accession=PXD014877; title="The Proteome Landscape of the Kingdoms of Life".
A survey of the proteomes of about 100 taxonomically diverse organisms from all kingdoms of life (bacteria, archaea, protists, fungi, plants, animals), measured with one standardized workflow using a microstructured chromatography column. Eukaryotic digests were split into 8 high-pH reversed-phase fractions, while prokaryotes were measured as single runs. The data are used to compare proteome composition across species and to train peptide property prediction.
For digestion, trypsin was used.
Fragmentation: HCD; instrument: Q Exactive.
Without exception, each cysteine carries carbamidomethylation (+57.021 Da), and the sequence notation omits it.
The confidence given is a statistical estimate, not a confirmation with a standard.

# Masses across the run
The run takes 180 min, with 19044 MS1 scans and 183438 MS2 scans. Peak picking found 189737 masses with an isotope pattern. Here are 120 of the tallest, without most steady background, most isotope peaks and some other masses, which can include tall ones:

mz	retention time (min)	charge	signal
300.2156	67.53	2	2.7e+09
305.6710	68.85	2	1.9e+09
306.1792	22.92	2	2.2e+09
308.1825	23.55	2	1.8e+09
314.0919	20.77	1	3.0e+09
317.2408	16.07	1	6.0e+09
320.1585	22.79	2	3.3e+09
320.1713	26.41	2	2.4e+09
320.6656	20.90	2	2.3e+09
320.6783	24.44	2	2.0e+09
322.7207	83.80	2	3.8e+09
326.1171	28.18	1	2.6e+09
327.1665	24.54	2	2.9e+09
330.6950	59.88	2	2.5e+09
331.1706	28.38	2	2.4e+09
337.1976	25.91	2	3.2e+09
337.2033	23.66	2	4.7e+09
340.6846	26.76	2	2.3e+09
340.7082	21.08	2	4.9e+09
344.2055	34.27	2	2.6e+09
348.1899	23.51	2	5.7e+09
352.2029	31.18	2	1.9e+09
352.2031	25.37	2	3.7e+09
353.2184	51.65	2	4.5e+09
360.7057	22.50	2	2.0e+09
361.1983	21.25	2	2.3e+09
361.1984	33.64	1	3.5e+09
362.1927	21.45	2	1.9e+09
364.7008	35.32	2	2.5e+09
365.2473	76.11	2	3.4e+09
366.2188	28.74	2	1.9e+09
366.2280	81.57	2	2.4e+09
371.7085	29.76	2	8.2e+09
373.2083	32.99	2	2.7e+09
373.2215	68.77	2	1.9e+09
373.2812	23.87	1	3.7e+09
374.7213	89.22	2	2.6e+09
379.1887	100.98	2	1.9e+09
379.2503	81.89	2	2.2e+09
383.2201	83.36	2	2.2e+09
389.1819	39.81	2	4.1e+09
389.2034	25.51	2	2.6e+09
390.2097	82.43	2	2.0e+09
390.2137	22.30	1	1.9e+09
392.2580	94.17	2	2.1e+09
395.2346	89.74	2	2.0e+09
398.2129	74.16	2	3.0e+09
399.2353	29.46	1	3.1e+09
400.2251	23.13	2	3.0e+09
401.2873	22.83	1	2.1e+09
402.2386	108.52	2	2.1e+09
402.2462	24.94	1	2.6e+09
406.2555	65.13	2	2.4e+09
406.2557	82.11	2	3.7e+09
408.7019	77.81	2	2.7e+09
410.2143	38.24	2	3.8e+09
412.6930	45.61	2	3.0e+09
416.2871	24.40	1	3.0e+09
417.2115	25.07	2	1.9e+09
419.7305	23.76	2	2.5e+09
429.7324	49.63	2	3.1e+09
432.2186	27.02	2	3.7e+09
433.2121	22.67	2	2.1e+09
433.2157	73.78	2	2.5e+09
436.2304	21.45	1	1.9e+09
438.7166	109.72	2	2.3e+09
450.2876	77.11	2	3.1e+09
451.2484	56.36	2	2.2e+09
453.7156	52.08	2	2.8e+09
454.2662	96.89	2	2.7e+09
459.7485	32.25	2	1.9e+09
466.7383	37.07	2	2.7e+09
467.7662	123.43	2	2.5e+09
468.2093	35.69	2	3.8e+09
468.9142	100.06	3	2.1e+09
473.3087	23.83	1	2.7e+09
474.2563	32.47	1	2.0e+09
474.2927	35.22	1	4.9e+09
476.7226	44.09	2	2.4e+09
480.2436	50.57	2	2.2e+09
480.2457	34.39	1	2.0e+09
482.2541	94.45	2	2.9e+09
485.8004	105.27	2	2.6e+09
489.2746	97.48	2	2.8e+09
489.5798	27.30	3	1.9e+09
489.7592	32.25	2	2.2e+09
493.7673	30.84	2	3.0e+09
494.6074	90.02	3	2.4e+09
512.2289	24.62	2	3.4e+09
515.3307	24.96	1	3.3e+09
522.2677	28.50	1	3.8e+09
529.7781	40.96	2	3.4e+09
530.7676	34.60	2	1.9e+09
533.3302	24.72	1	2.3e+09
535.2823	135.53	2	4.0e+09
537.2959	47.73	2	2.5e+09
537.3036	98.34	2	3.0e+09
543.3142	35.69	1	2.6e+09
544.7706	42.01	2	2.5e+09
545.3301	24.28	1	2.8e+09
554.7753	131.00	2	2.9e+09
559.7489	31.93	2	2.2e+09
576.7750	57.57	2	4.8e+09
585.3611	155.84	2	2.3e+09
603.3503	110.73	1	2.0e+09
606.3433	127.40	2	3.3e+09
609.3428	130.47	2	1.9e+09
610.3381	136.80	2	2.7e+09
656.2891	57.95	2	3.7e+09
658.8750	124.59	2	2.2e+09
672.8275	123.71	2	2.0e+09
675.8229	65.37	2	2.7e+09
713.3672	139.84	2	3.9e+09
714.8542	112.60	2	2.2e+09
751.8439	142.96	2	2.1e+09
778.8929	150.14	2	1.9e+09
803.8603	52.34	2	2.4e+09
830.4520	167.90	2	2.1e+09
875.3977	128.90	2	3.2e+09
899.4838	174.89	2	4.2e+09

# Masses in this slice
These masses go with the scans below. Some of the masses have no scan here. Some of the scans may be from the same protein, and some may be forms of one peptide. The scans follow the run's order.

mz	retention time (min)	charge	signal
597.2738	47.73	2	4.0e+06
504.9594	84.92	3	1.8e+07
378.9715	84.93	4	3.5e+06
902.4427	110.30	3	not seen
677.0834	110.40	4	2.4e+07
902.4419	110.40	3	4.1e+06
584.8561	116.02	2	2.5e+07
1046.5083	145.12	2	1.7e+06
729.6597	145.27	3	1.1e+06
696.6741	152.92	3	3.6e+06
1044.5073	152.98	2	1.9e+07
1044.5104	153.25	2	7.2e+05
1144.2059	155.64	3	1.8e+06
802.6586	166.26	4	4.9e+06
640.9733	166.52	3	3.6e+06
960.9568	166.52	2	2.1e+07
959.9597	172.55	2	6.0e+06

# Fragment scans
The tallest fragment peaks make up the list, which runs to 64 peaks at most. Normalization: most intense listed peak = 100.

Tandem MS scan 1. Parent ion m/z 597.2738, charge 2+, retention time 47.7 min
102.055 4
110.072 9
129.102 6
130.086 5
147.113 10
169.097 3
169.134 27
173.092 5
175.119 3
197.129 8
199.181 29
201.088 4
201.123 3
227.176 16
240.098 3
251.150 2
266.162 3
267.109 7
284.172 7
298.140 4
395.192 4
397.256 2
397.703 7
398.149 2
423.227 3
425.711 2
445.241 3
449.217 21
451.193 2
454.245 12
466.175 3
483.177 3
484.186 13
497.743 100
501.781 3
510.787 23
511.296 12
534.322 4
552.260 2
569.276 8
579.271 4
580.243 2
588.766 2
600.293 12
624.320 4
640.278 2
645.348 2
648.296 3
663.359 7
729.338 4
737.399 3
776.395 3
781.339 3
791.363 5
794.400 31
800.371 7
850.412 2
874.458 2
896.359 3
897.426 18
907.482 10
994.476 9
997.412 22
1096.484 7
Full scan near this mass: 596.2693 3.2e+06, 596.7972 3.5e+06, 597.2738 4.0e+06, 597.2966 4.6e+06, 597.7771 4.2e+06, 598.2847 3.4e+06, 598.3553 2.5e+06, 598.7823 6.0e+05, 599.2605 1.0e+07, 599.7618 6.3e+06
Assigned peaks: 147.113 y1, 423.227 y3, 552.260 y4, 781.339 y6, 896.359 y7, 997.412 y8, 1096.484 y9, 197.129 b2, 129.102 y1-H2O, 130.086 y1-NH3, 395.192 b4-H2O, 169.134 a2, 102.055 immonium E
Best candidate: PVTDNDEFEK
How sure: 90%
From: Tudor domain-containing protein 3 (TDRD3, Q5ZMS6)

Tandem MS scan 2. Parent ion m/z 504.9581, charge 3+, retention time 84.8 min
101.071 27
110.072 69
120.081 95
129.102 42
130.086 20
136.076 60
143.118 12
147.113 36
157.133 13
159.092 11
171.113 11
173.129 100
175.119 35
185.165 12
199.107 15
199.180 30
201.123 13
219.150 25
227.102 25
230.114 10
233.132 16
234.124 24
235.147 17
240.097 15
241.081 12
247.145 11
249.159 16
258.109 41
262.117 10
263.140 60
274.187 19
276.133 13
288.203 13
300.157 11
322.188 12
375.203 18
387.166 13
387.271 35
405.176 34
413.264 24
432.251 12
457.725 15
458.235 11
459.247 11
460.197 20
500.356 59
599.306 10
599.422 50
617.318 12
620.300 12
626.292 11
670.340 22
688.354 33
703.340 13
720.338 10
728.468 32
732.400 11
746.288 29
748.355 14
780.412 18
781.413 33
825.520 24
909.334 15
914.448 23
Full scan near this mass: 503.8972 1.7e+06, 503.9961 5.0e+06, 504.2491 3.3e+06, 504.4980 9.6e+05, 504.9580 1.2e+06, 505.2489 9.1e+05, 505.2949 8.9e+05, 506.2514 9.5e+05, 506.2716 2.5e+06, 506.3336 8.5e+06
Assigned peaks: 175.119 y1, 274.187 y2, 387.271 y3, 500.356 y4, 599.422 y5, 728.468 y6, 825.520 y7, 413.264 y7²⁺, 322.188 b3, 459.247 b4, 617.318 b6, 688.354 b7, 914.448 b9, 457.725 b9²⁺, 599.306 b6-H2O, 300.157 b6-H2O²⁺, 670.340 b7-H2O, 157.133 a2, 230.114 internal-GTA, 110.072 immonium H
Best candidate: ALHHGTAPEVLLVR
How sure: 99%
From: RING-type E3 ubiquitin transferase (TRIM3, A0A8V0X2Y8)

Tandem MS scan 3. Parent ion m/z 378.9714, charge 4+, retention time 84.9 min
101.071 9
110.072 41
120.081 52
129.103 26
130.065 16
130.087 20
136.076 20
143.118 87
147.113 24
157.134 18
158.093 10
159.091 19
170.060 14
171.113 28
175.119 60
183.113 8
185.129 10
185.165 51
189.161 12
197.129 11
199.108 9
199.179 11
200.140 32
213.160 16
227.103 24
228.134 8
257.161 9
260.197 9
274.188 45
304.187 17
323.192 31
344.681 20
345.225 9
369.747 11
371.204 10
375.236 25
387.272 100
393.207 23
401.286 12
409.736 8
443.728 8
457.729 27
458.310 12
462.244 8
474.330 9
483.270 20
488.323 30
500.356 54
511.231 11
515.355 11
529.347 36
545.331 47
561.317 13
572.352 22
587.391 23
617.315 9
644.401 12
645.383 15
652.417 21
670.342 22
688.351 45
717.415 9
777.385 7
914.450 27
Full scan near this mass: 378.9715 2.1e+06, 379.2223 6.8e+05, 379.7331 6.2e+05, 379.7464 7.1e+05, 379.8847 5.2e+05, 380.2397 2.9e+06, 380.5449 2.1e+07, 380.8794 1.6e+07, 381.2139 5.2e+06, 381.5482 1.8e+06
Same neutral mass as scan 2, in a different charge state and at about the same time. Recurring here: scan 2's b6, b7, b9, b9²⁺, y1, y2, y3 and y4.
Assigned peaks: 175.119 y1, 274.188 y2, 387.272 y3, 500.356 y4, 185.129 b2, 617.315 b6, 688.351 b7, 344.681 b7²⁺, 393.207 b8²⁺, 914.450 b9, 457.729 b9²⁺, 158.093 y1-NH3, 257.161 y2-NH3, 670.342 b7-H2O, 157.134 a2, 110.072 immonium H
Best candidate: ALHHGTAPEVLLVR
How sure: 99%
From: RING-type E3 ubiquitin transferase (TRIM3, A0A8V0X2Y8)

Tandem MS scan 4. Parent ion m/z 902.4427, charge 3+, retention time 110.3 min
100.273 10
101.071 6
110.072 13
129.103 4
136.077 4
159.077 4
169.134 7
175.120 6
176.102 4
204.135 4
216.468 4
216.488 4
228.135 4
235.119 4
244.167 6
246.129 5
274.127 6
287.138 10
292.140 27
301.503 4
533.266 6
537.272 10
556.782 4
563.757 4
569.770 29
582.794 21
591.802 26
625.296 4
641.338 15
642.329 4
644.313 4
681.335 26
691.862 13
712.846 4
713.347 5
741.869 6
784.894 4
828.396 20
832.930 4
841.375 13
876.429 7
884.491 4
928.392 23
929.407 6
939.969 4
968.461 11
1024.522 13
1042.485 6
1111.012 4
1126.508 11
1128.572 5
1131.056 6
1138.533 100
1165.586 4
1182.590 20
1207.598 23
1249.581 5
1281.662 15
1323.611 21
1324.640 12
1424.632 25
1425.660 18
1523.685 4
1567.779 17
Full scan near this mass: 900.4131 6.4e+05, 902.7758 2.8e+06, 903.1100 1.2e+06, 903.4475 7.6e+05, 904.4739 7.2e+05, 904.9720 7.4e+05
Assigned peaks: 204.135 y2, 681.335 y6, 841.375 y7, 928.392 y8, 1138.533 y10, 569.770 y10²⁺, 1323.611 y12, 1424.632 y13, 712.846 y13²⁺, 1207.598 y24²⁺, 1324.640 y26²⁺, 292.140 b3, 828.396 b9, 1024.522 b11, 1182.590 b13, 591.802 b13²⁺, 1281.662 b14, 641.338 b14²⁺, 691.862 b15²⁺, 1567.779 b17, 832.930 b18²⁺, 129.103 y1-H2O, 1249.581 y11-NH3, 625.296 y11-NH3²⁺, 274.127 b3-H2O, 582.794 b13-H2O²⁺, 159.077 internal-SA, 235.119 internal-PH, 287.138 internal-TGQ, 537.272 internal-PGPGLD, 101.071 immonium Q, 110.072 immonium H, 713.347 y13²⁺ iso1
Best candidate: GPHPGPGLDPVSAVTGQPLSCPNHEGK
How sure: 99%
From: RING-type E3 ubiquitin transferase (TRIM3, A0A8V0X2Y8)

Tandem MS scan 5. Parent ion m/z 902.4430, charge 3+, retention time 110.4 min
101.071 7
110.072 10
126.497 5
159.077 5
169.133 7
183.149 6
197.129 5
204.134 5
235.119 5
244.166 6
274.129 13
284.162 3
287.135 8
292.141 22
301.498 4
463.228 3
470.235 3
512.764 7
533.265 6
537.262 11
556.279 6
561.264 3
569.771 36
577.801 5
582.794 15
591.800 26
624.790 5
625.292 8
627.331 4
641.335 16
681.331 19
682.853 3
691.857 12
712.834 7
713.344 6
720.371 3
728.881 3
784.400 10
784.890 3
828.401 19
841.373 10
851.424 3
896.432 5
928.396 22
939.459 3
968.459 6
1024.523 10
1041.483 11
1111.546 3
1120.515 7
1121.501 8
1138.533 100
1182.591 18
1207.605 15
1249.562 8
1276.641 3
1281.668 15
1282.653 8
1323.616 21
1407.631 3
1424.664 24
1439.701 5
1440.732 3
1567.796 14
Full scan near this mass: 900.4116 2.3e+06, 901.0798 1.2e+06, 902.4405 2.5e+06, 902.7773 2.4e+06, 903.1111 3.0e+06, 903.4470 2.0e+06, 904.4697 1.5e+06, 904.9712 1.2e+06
The same precursor as scan 4 and at about the same time. The peaks in common include that scan's y6, y7, y8, y10, y10²⁺, y12, y13²⁺ and y24²⁺.
Assigned peaks: 204.134 y2, 470.235 y4, 681.331 y6, 841.373 y7, 928.396 y8, 1041.483 y9, 1138.533 y10, 569.771 y10²⁺, 1323.616 y12, 1424.664 y13, 712.834 y13²⁺, 939.459 y18²⁺, 1207.605 y24²⁺, 292.141 b3, 828.401 b9, 463.228 b10²⁺, 1024.523 b11, 512.764 b11²⁺, 1111.546 b12, 556.279 b12²⁺, 1182.591 b13, 591.800 b13²⁺, 1281.668 b14, 641.335 b14²⁺, 691.857 b15²⁺, 720.371 b16²⁺, 1567.796 b17, 784.400 b17²⁺, 1120.515 y10-H2O, 1121.501 y10-NH3, 561.264 y10-NH3²⁺, 1249.562 y11-NH3, 624.790 y11-H2O²⁺, 625.292 y11-NH3²⁺, 1407.631 y13-NH3, 274.129 b3-H2O, 582.794 b13-H2O²⁺, 682.853 b15-H2O²⁺, 896.432 p-H2O³⁺, 159.077 internal-SA, 169.133 internal-PV-CO, 197.129 internal-PV, 235.119 internal-PH, 284.162 internal-PVS, 287.135 internal-TGQ, 101.071 immonium Q, 110.072 immonium H
Best candidate: GPHPGPGLDPVSAVTGQPLSCPNHEGK
How sure: 99%
From: RING-type E3 ubiquitin transferase (TRIM3, A0A8V0X2Y8)

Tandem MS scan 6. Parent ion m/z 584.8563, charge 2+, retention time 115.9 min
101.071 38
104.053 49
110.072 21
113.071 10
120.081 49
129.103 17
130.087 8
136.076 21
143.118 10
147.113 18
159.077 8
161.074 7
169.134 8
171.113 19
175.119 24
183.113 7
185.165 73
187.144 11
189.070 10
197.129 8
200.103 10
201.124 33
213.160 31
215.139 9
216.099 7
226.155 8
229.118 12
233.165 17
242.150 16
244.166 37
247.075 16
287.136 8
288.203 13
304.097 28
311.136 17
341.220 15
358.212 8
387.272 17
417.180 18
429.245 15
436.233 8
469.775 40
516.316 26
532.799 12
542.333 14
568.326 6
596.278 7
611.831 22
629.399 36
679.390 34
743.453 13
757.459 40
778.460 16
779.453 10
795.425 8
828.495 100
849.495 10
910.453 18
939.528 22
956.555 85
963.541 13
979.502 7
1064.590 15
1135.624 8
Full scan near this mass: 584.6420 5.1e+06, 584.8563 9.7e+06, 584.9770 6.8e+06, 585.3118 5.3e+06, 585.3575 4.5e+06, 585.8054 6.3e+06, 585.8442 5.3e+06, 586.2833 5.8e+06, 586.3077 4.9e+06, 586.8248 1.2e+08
Assigned peaks: 175.119 y1, 288.203 y2, 387.272 y3, 516.316 y4, 629.399 y5, 757.459 y6, 828.495 y7, 956.555 y8, 213.160 b2, 341.220 b3, 939.528 y8-NH3, 469.775 y8-H2O²⁺, 185.165 a2, 101.071 immonium Q
Best candidate: VLQAQLEVLR
How sure: 99%
From: RING-type E3 ubiquitin transferase (TRIM3, A0A8V0X2Y8)
Probably co-isolated: LGMDISATNAVHIANPK, charge 3, m/z 584.64; its peaks: 147.113 y1, 171.113 b2, 244.166 y2, 417.180 b4, 429.245 y4, 542.333 y5, 679.390 y6, 778.460 y7, 849.495 y8, 963.541 y9, 1064.590 y10, 1135.624 y11

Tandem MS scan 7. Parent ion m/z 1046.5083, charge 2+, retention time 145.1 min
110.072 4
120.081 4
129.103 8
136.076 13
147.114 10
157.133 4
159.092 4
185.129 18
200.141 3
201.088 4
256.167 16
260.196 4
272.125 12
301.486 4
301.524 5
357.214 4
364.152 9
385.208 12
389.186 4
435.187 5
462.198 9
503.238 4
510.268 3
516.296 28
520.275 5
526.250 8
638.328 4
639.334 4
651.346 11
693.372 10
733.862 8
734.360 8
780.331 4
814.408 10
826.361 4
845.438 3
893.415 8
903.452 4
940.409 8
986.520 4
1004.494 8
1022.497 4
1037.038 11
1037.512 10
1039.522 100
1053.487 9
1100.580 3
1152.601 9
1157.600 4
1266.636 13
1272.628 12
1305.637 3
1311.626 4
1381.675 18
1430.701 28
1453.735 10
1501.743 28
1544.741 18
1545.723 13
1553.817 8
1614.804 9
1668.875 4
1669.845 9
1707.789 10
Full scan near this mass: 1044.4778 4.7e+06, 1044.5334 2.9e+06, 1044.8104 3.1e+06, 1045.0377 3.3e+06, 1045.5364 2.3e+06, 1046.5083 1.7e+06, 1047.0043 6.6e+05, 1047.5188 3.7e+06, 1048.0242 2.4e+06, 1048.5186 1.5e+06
Assigned peaks: 147.114 y1, 260.196 y2, 651.346 y5, 814.408 y6, 1039.522 y8, 1152.601 y9, 1266.636 y10, 1381.675 y11, 1544.741 y12, 1707.789 y13, 185.129 b2, 256.167 b3, 385.208 b4, 826.361 b7, 940.409 b8, 1053.487 b9, 129.103 y1-H2O, 520.275 y4-NH3, 1022.497 y8-NH3, 157.133 a2, 357.214 a4, 1037.512 p-H2O²⁺, 201.088 internal-AE, 272.125 internal-AAE, 364.152 internal-AEY, 435.187 internal-AAEY, 780.331 internal-PQYNSW[Trp->Kynurenin], 136.076 immonium Y, 159.092 immonium W
Best candidate: IAAEYYDNLPQYNSW[Trp->Kynurenin]IK
How sure: 85%
From: Sphingolipid delta(4)-desaturase DES1 (DEGS1, Q5F3C1)

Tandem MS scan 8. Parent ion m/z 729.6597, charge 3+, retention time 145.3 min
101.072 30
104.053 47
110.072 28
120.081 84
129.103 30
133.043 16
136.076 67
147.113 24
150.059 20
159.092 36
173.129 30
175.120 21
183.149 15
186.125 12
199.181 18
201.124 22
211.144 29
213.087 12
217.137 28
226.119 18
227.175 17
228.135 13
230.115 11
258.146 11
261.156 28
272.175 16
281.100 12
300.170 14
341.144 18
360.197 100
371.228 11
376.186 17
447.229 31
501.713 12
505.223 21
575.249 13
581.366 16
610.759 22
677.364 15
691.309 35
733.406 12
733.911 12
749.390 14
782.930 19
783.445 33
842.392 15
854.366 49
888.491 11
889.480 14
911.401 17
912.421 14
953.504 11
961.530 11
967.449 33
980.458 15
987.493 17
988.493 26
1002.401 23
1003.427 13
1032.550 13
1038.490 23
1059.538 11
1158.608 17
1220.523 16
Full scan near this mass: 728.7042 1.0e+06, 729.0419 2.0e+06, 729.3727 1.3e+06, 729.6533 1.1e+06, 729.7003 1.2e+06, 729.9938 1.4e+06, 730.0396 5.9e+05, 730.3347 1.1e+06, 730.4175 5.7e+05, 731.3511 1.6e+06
Assigned peaks: 147.113 y1, 261.156 y2, 376.186 y3, 505.223 y4, 691.309 y5, 854.366 y6, 967.449 y7, 1038.490 y8, 842.392 b7, 1002.401 b8, 501.713 b8²⁺, 575.249 b9²⁺, 1220.523 b10, 610.759 b10²⁺, 129.103 y1-H2O, 120.081 immonium F, 133.043 immonium C(cam), 136.076 immonium Y, 159.092 immonium W
Best candidate: TWRPGDECFALYWEDNK
How sure: 99%
From: Tudor domain-containing protein 3 (TDRD3, Q5ZMS6)

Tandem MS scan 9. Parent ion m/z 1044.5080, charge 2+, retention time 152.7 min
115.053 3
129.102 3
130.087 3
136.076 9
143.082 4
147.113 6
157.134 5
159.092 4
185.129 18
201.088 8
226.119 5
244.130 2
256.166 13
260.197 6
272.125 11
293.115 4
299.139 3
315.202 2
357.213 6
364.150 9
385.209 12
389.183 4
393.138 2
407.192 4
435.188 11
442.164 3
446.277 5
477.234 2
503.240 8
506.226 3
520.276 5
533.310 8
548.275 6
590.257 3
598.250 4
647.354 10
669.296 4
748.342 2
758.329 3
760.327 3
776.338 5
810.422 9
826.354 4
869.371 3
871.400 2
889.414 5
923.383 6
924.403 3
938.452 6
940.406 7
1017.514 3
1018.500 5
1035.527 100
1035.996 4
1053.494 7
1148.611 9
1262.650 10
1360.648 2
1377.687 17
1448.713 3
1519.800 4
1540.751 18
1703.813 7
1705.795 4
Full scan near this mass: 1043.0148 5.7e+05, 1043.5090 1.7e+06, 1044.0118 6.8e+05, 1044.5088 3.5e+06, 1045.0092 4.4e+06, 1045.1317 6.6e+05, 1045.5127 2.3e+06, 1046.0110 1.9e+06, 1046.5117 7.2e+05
Against scan 7, this peptide measures about 4.00 Da lighter. Recurring here: scan 7's b2, b3, b4, b7, b8, b9, y1 and y2. Moved by the same mass: scan 7's y5 to 647.354, y6 to 810.422, y8 to 1035.527, y9 to 1148.611, y10 to 1262.650.
Assigned peaks: 147.113 y1, 260.197 y2, 446.277 y3, 533.310 y4, 647.354 y5, 810.422 y6, 1035.527 y8, 1148.611 y9, 1262.650 y10, 1377.687 y11, 1540.751 y12, 1703.813 y13, 185.129 b2, 256.166 b3, 385.209 b4, 548.275 b5, 826.354 b7, 940.406 b8, 1053.494 b9, 129.102 y1-H2O, 130.087 y1-NH3, 1017.514 y8-H2O, 1018.500 y8-NH3, 1360.648 y11-NH3, 923.383 b8-NH3, 157.134 a2, 357.213 a4, 520.276 a5, 1035.996 p-NH3²⁺, 143.082 internal-AA, 201.088 internal-AE, 226.119 internal-PQ, 272.125 internal-AAE, 293.115 internal-EY, 364.150 internal-AEY, 389.183 internal-PQY, 393.138 internal-YDN, 435.188 internal-AAEY, 442.164 internal-YYD, 506.226 internal-YDNL, 590.257 internal-PQYNS, 776.338 internal-PQYNSW, 136.076 immonium Y, 159.092 immonium W
Best candidate: IAAEYYDNLPQYNSWIK
How sure: 99%
From: Sphingolipid delta(4)-desaturase DES1 (DEGS1, Q5F3C1)

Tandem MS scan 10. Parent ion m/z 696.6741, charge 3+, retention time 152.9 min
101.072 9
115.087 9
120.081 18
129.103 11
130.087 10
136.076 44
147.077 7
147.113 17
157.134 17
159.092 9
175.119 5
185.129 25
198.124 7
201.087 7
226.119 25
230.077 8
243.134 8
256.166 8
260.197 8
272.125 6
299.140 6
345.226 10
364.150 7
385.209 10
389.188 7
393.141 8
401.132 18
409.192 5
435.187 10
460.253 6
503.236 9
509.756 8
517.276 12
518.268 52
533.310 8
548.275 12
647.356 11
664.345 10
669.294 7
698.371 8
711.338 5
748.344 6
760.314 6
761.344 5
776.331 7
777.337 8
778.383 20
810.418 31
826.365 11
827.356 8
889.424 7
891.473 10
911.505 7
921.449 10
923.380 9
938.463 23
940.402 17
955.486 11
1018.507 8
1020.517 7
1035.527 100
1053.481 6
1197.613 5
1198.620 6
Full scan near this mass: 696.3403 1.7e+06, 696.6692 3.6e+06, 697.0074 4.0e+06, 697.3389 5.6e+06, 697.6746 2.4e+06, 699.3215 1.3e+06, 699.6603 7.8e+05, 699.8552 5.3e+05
The same neutral mass as scan 9, at another charge and at about the same time. The peaks in common include that scan's b8, b9, y1, y2, y4, y5, y6 and y8.
Assigned peaks: 147.113 y1, 260.197 y2, 533.310 y4, 647.356 y5, 810.418 y6, 1035.527 y8, 518.268 y8²⁺, 185.129 b2, 256.166 b3, 385.209 b4, 548.275 b5, 711.338 b6, 826.365 b7, 940.402 b8, 1053.481 b9, 129.103 y1-H2O, 130.087 y1-NH3, 921.449 y7-NH3, 1018.507 y8-NH3, 509.756 y8-NH3²⁺, 923.380 b8-NH3, 157.134 a2, 198.124 internal-PQ-CO, 201.087 internal-AE, 226.119 internal-PQ, 230.077 internal-DN, 272.125 internal-AAE, 364.150 internal-AEY, 393.141 internal-YDN, 435.187 internal-AAEY, 101.072 immonium Q, 136.076 immonium Y, 159.092 immonium W
Best candidate: IAAEYYDNLPQYNSWIK
How sure: 99%
From: Sphingolipid delta(4)-desaturase DES1 (DEGS1, Q5F3C1)

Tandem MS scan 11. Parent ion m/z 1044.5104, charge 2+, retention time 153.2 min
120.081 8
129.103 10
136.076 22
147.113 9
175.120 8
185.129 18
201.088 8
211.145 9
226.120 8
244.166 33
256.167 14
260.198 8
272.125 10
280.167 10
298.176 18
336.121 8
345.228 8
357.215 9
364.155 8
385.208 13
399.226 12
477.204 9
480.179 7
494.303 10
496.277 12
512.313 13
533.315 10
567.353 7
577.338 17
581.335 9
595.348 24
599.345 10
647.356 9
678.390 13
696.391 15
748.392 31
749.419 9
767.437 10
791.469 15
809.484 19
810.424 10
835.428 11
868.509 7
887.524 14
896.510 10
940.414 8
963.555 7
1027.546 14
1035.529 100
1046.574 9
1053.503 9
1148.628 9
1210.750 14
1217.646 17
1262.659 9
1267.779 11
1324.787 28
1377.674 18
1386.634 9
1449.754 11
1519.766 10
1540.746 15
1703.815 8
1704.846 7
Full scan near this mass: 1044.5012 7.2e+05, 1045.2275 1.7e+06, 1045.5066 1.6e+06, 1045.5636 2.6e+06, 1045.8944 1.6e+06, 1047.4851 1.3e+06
Same precursor as scan 9. Recurring here: that scan's y5, y6, y8, y9, y10, y11, y12 and y13.
Assigned peaks: 147.113 y1, 260.198 y2, 533.315 y4, 647.356 y5, 810.424 y6, 1035.529 y8, 1148.628 y9, 1262.659 y10, 1377.674 y11, 1540.746 y12, 1703.815 y13, 185.129 b2, 256.167 b3, 385.208 b4, 940.414 b8, 1053.503 b9, 129.103 y1-H2O, 357.215 a4, 272.125 internal-AAE, 364.155 internal-AEY, 136.076 immonium Y
Best candidate: IAAEYYDNLPQYNSWIK
How sure: 99%
From: Sphingolipid delta(4)-desaturase DES1 (DEGS1, Q5F3C1)

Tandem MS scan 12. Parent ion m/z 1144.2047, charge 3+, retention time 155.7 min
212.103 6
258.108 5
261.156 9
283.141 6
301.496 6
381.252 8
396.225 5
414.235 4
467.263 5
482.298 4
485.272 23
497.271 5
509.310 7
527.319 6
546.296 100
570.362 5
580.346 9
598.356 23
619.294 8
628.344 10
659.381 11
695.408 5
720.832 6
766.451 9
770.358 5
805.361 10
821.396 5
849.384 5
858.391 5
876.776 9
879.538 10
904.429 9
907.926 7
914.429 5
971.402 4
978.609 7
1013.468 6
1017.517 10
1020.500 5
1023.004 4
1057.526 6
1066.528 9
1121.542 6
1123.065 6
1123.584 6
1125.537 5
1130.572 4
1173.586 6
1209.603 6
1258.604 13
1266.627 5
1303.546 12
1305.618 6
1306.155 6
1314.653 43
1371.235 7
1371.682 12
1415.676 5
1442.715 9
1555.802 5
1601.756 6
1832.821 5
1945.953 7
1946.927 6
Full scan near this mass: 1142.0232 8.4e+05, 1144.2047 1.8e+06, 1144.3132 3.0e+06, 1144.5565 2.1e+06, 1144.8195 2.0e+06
Assigned peaks: 619.294 y5, 805.361 y7, 904.429 y8, 1017.517 y9, 1415.676 y13, 1601.756 y15, 971.402 b10, 1303.546 b13, 914.429 b19²⁺
Best candidate: FGSHGEGNGQFNAPTGVAVDANGNIIVADWGNSR as its M+2 isotope
How sure: 50%
Other candidates: FGSHGEGNGQFNAPTGVAVDAN[Deamidated]GNIIVADWGNSR as its M+1 isotope (prob. 5%)
From: RING-type E3 ubiquitin transferase (TRIM3, A0A8V0X2Y8), if the peptide is right

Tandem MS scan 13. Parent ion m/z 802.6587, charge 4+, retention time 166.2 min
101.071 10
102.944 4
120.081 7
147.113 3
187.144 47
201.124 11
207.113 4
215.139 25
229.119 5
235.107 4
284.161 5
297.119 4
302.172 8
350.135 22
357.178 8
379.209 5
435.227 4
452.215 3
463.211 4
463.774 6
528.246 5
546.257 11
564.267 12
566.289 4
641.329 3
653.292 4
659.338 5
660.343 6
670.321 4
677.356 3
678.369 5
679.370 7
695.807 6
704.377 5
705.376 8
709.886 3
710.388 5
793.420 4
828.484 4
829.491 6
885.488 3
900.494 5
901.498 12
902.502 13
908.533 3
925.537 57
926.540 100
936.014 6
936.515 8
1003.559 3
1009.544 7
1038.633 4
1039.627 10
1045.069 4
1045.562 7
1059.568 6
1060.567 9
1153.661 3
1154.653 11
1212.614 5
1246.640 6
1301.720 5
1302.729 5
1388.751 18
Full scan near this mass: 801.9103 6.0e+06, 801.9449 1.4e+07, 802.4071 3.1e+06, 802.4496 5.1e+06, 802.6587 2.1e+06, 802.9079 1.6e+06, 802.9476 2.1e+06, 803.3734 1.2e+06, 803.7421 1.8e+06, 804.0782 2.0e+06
Assigned peaks: 885.488 y16²⁺, 936.014 y17²⁺, 1009.544 y18²⁺, 1045.069 y19²⁺, 670.321 b6, 297.119 b3-NH3, 653.292 b6-NH3, 101.071 a1, 120.081 immonium F, 936.515 y17²⁺ iso1
Best candidate: QGQENILSSCAFTEQALHHGTAPEVLLVR as its M+2 isotope
How sure: 60%
From: RING-type E3 ubiquitin transferase (TRIM3, A0A8V0X2Y8), if the peptide is right

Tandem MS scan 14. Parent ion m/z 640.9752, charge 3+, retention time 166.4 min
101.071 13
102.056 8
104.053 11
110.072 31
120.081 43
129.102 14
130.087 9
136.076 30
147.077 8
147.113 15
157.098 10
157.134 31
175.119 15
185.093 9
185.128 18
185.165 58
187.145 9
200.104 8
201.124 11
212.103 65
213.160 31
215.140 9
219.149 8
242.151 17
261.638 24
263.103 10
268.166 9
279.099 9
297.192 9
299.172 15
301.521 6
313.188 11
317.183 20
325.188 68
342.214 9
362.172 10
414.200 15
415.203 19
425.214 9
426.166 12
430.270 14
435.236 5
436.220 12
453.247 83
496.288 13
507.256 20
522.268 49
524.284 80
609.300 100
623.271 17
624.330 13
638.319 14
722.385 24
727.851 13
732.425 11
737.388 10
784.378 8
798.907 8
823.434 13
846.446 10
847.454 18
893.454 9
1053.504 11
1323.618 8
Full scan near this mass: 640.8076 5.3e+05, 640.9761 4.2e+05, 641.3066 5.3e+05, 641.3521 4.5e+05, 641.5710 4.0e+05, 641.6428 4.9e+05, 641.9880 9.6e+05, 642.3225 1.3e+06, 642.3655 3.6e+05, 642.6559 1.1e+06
Assigned peaks: 175.119 y1, 425.214 y3, 522.268 y4, 261.638 y4²⁺, 609.300 y5, 722.385 y6, 823.434 y7, 213.160 b2, 638.319 b5, 737.388 b6, 185.165 a2, 362.172 internal-DFV, 426.166 internal-YDF, 104.053 immonium M, 120.081 immonium F, 136.076 immonium Y
Best candidate: VLYDFVMDDTISPYSR
How sure: 99%
From: Sphingolipid delta(4)-desaturase DES1 (DEGS1, Q5F3C1)

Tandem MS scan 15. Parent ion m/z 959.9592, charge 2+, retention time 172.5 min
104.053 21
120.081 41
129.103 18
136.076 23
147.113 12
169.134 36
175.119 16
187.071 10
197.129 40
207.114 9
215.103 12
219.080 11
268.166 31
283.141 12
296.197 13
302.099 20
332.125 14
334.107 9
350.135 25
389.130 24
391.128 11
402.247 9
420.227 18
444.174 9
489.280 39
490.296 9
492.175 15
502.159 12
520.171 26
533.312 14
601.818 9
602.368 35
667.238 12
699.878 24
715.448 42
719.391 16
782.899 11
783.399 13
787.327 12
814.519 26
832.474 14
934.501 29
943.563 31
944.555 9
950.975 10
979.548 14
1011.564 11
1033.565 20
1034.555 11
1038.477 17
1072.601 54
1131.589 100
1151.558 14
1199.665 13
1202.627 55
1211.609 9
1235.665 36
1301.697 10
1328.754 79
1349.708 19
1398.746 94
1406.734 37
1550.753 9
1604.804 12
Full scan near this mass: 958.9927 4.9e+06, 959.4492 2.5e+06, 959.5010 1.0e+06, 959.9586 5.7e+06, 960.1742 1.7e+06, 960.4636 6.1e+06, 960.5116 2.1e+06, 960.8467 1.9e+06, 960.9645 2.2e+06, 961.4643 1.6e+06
Assigned peaks: 175.119 y1, 402.247 y3, 489.280 y4, 602.368 y5, 715.448 y6, 814.519 y7, 943.563 y8, 1072.601 y9, 1235.665 y10, 1349.708 y11, 1406.734 y12, 350.135 b3, 332.125 b3-H2O, 667.238 b6-NH3, 207.114 a2, 120.081 immonium F, 136.076 immonium Y
Best candidate: FSDYGNYEEVLLSNIR
How sure: 99%
From: Tudor domain-containing protein 3 (TDRD3, Q5ZMS6)
Probably co-isolated: MSDGEPVAPSDIWLCLK, charge 2, m/z 959.46; its peaks: 147.113 y1, 219.080 b2, 334.107 b3, 391.128 b4, 420.227 y3, 520.171 b5, 533.312 y4, 719.391 y5, 787.327 b8, 832.474 y6, 1131.589 y9, 1202.627 y10, 1301.697 y11, 1398.746 y12

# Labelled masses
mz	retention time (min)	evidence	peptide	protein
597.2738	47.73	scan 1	PVTDNDEFEK	TDRD3
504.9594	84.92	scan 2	ALHHGTAPEVLLVR	TRIM3
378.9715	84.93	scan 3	ALHHGTAPEVLLVR	TRIM3
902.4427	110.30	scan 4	GPHPGPGLDPVSAVTGQPLSCPNHEGK	TRIM3
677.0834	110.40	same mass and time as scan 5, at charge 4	GPHPGPGLDPVSAVTGQPLSCPNHEGK	TRIM3
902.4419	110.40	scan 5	GPHPGPGLDPVSAVTGQPLSCPNHEGK	TRIM3
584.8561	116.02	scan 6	VLQAQLEVLR	TRIM3
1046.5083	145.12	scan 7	IAAEYYDNLPQYNSW[Trp->Kynurenin]IK	DEGS1
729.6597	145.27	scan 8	TWRPGDECFALYWEDNK	TDRD3
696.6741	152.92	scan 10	IAAEYYDNLPQYNSWIK	DEGS1
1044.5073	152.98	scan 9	IAAEYYDNLPQYNSWIK	DEGS1
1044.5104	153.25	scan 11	IAAEYYDNLPQYNSWIK	DEGS1
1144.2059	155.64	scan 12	FGSHGEGNGQFNAPTGVAVDANGNIIVADWGNSR as its M+2 isotope (uncertain)	TRIM3, if the peptide is right
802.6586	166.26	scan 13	QGQENILSSCAFTEQALHHGTAPEVLLVR as its M+2 isotope (uncertain)	TRIM3, if the peptide is right
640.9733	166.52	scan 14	VLYDFVMDDTISPYSR	DEGS1
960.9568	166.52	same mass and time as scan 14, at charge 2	VLYDFVMDDTISPYSR	DEGS1
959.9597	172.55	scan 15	FSDYGNYEEVLLSNIR	TDRD3

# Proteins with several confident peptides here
- Scans 1, 8 and 15: 3 peptides of Tudor domain-containing protein 3 (TDRD3, Q5ZMS6). These scans cover residues 216-225, 644-660 and 680-695 of its 741 residues.
- Scans 2, 3, 4, 5 and 6: 3 peptides of RING-type E3 ubiquitin transferase (TRIM3, A0A8V0X2Y8). These scans cover residues 216-242, 354-363 and 379-392 of its 862 residues. Scans 12 and 13 may belong here too.
- Scans 7, 9, 10, 11 and 14: 2 peptides of Sphingolipid delta(4)-desaturase DES1 (DEGS1, Q5F3C1). These scans cover residues 279-311 of its 323 residues.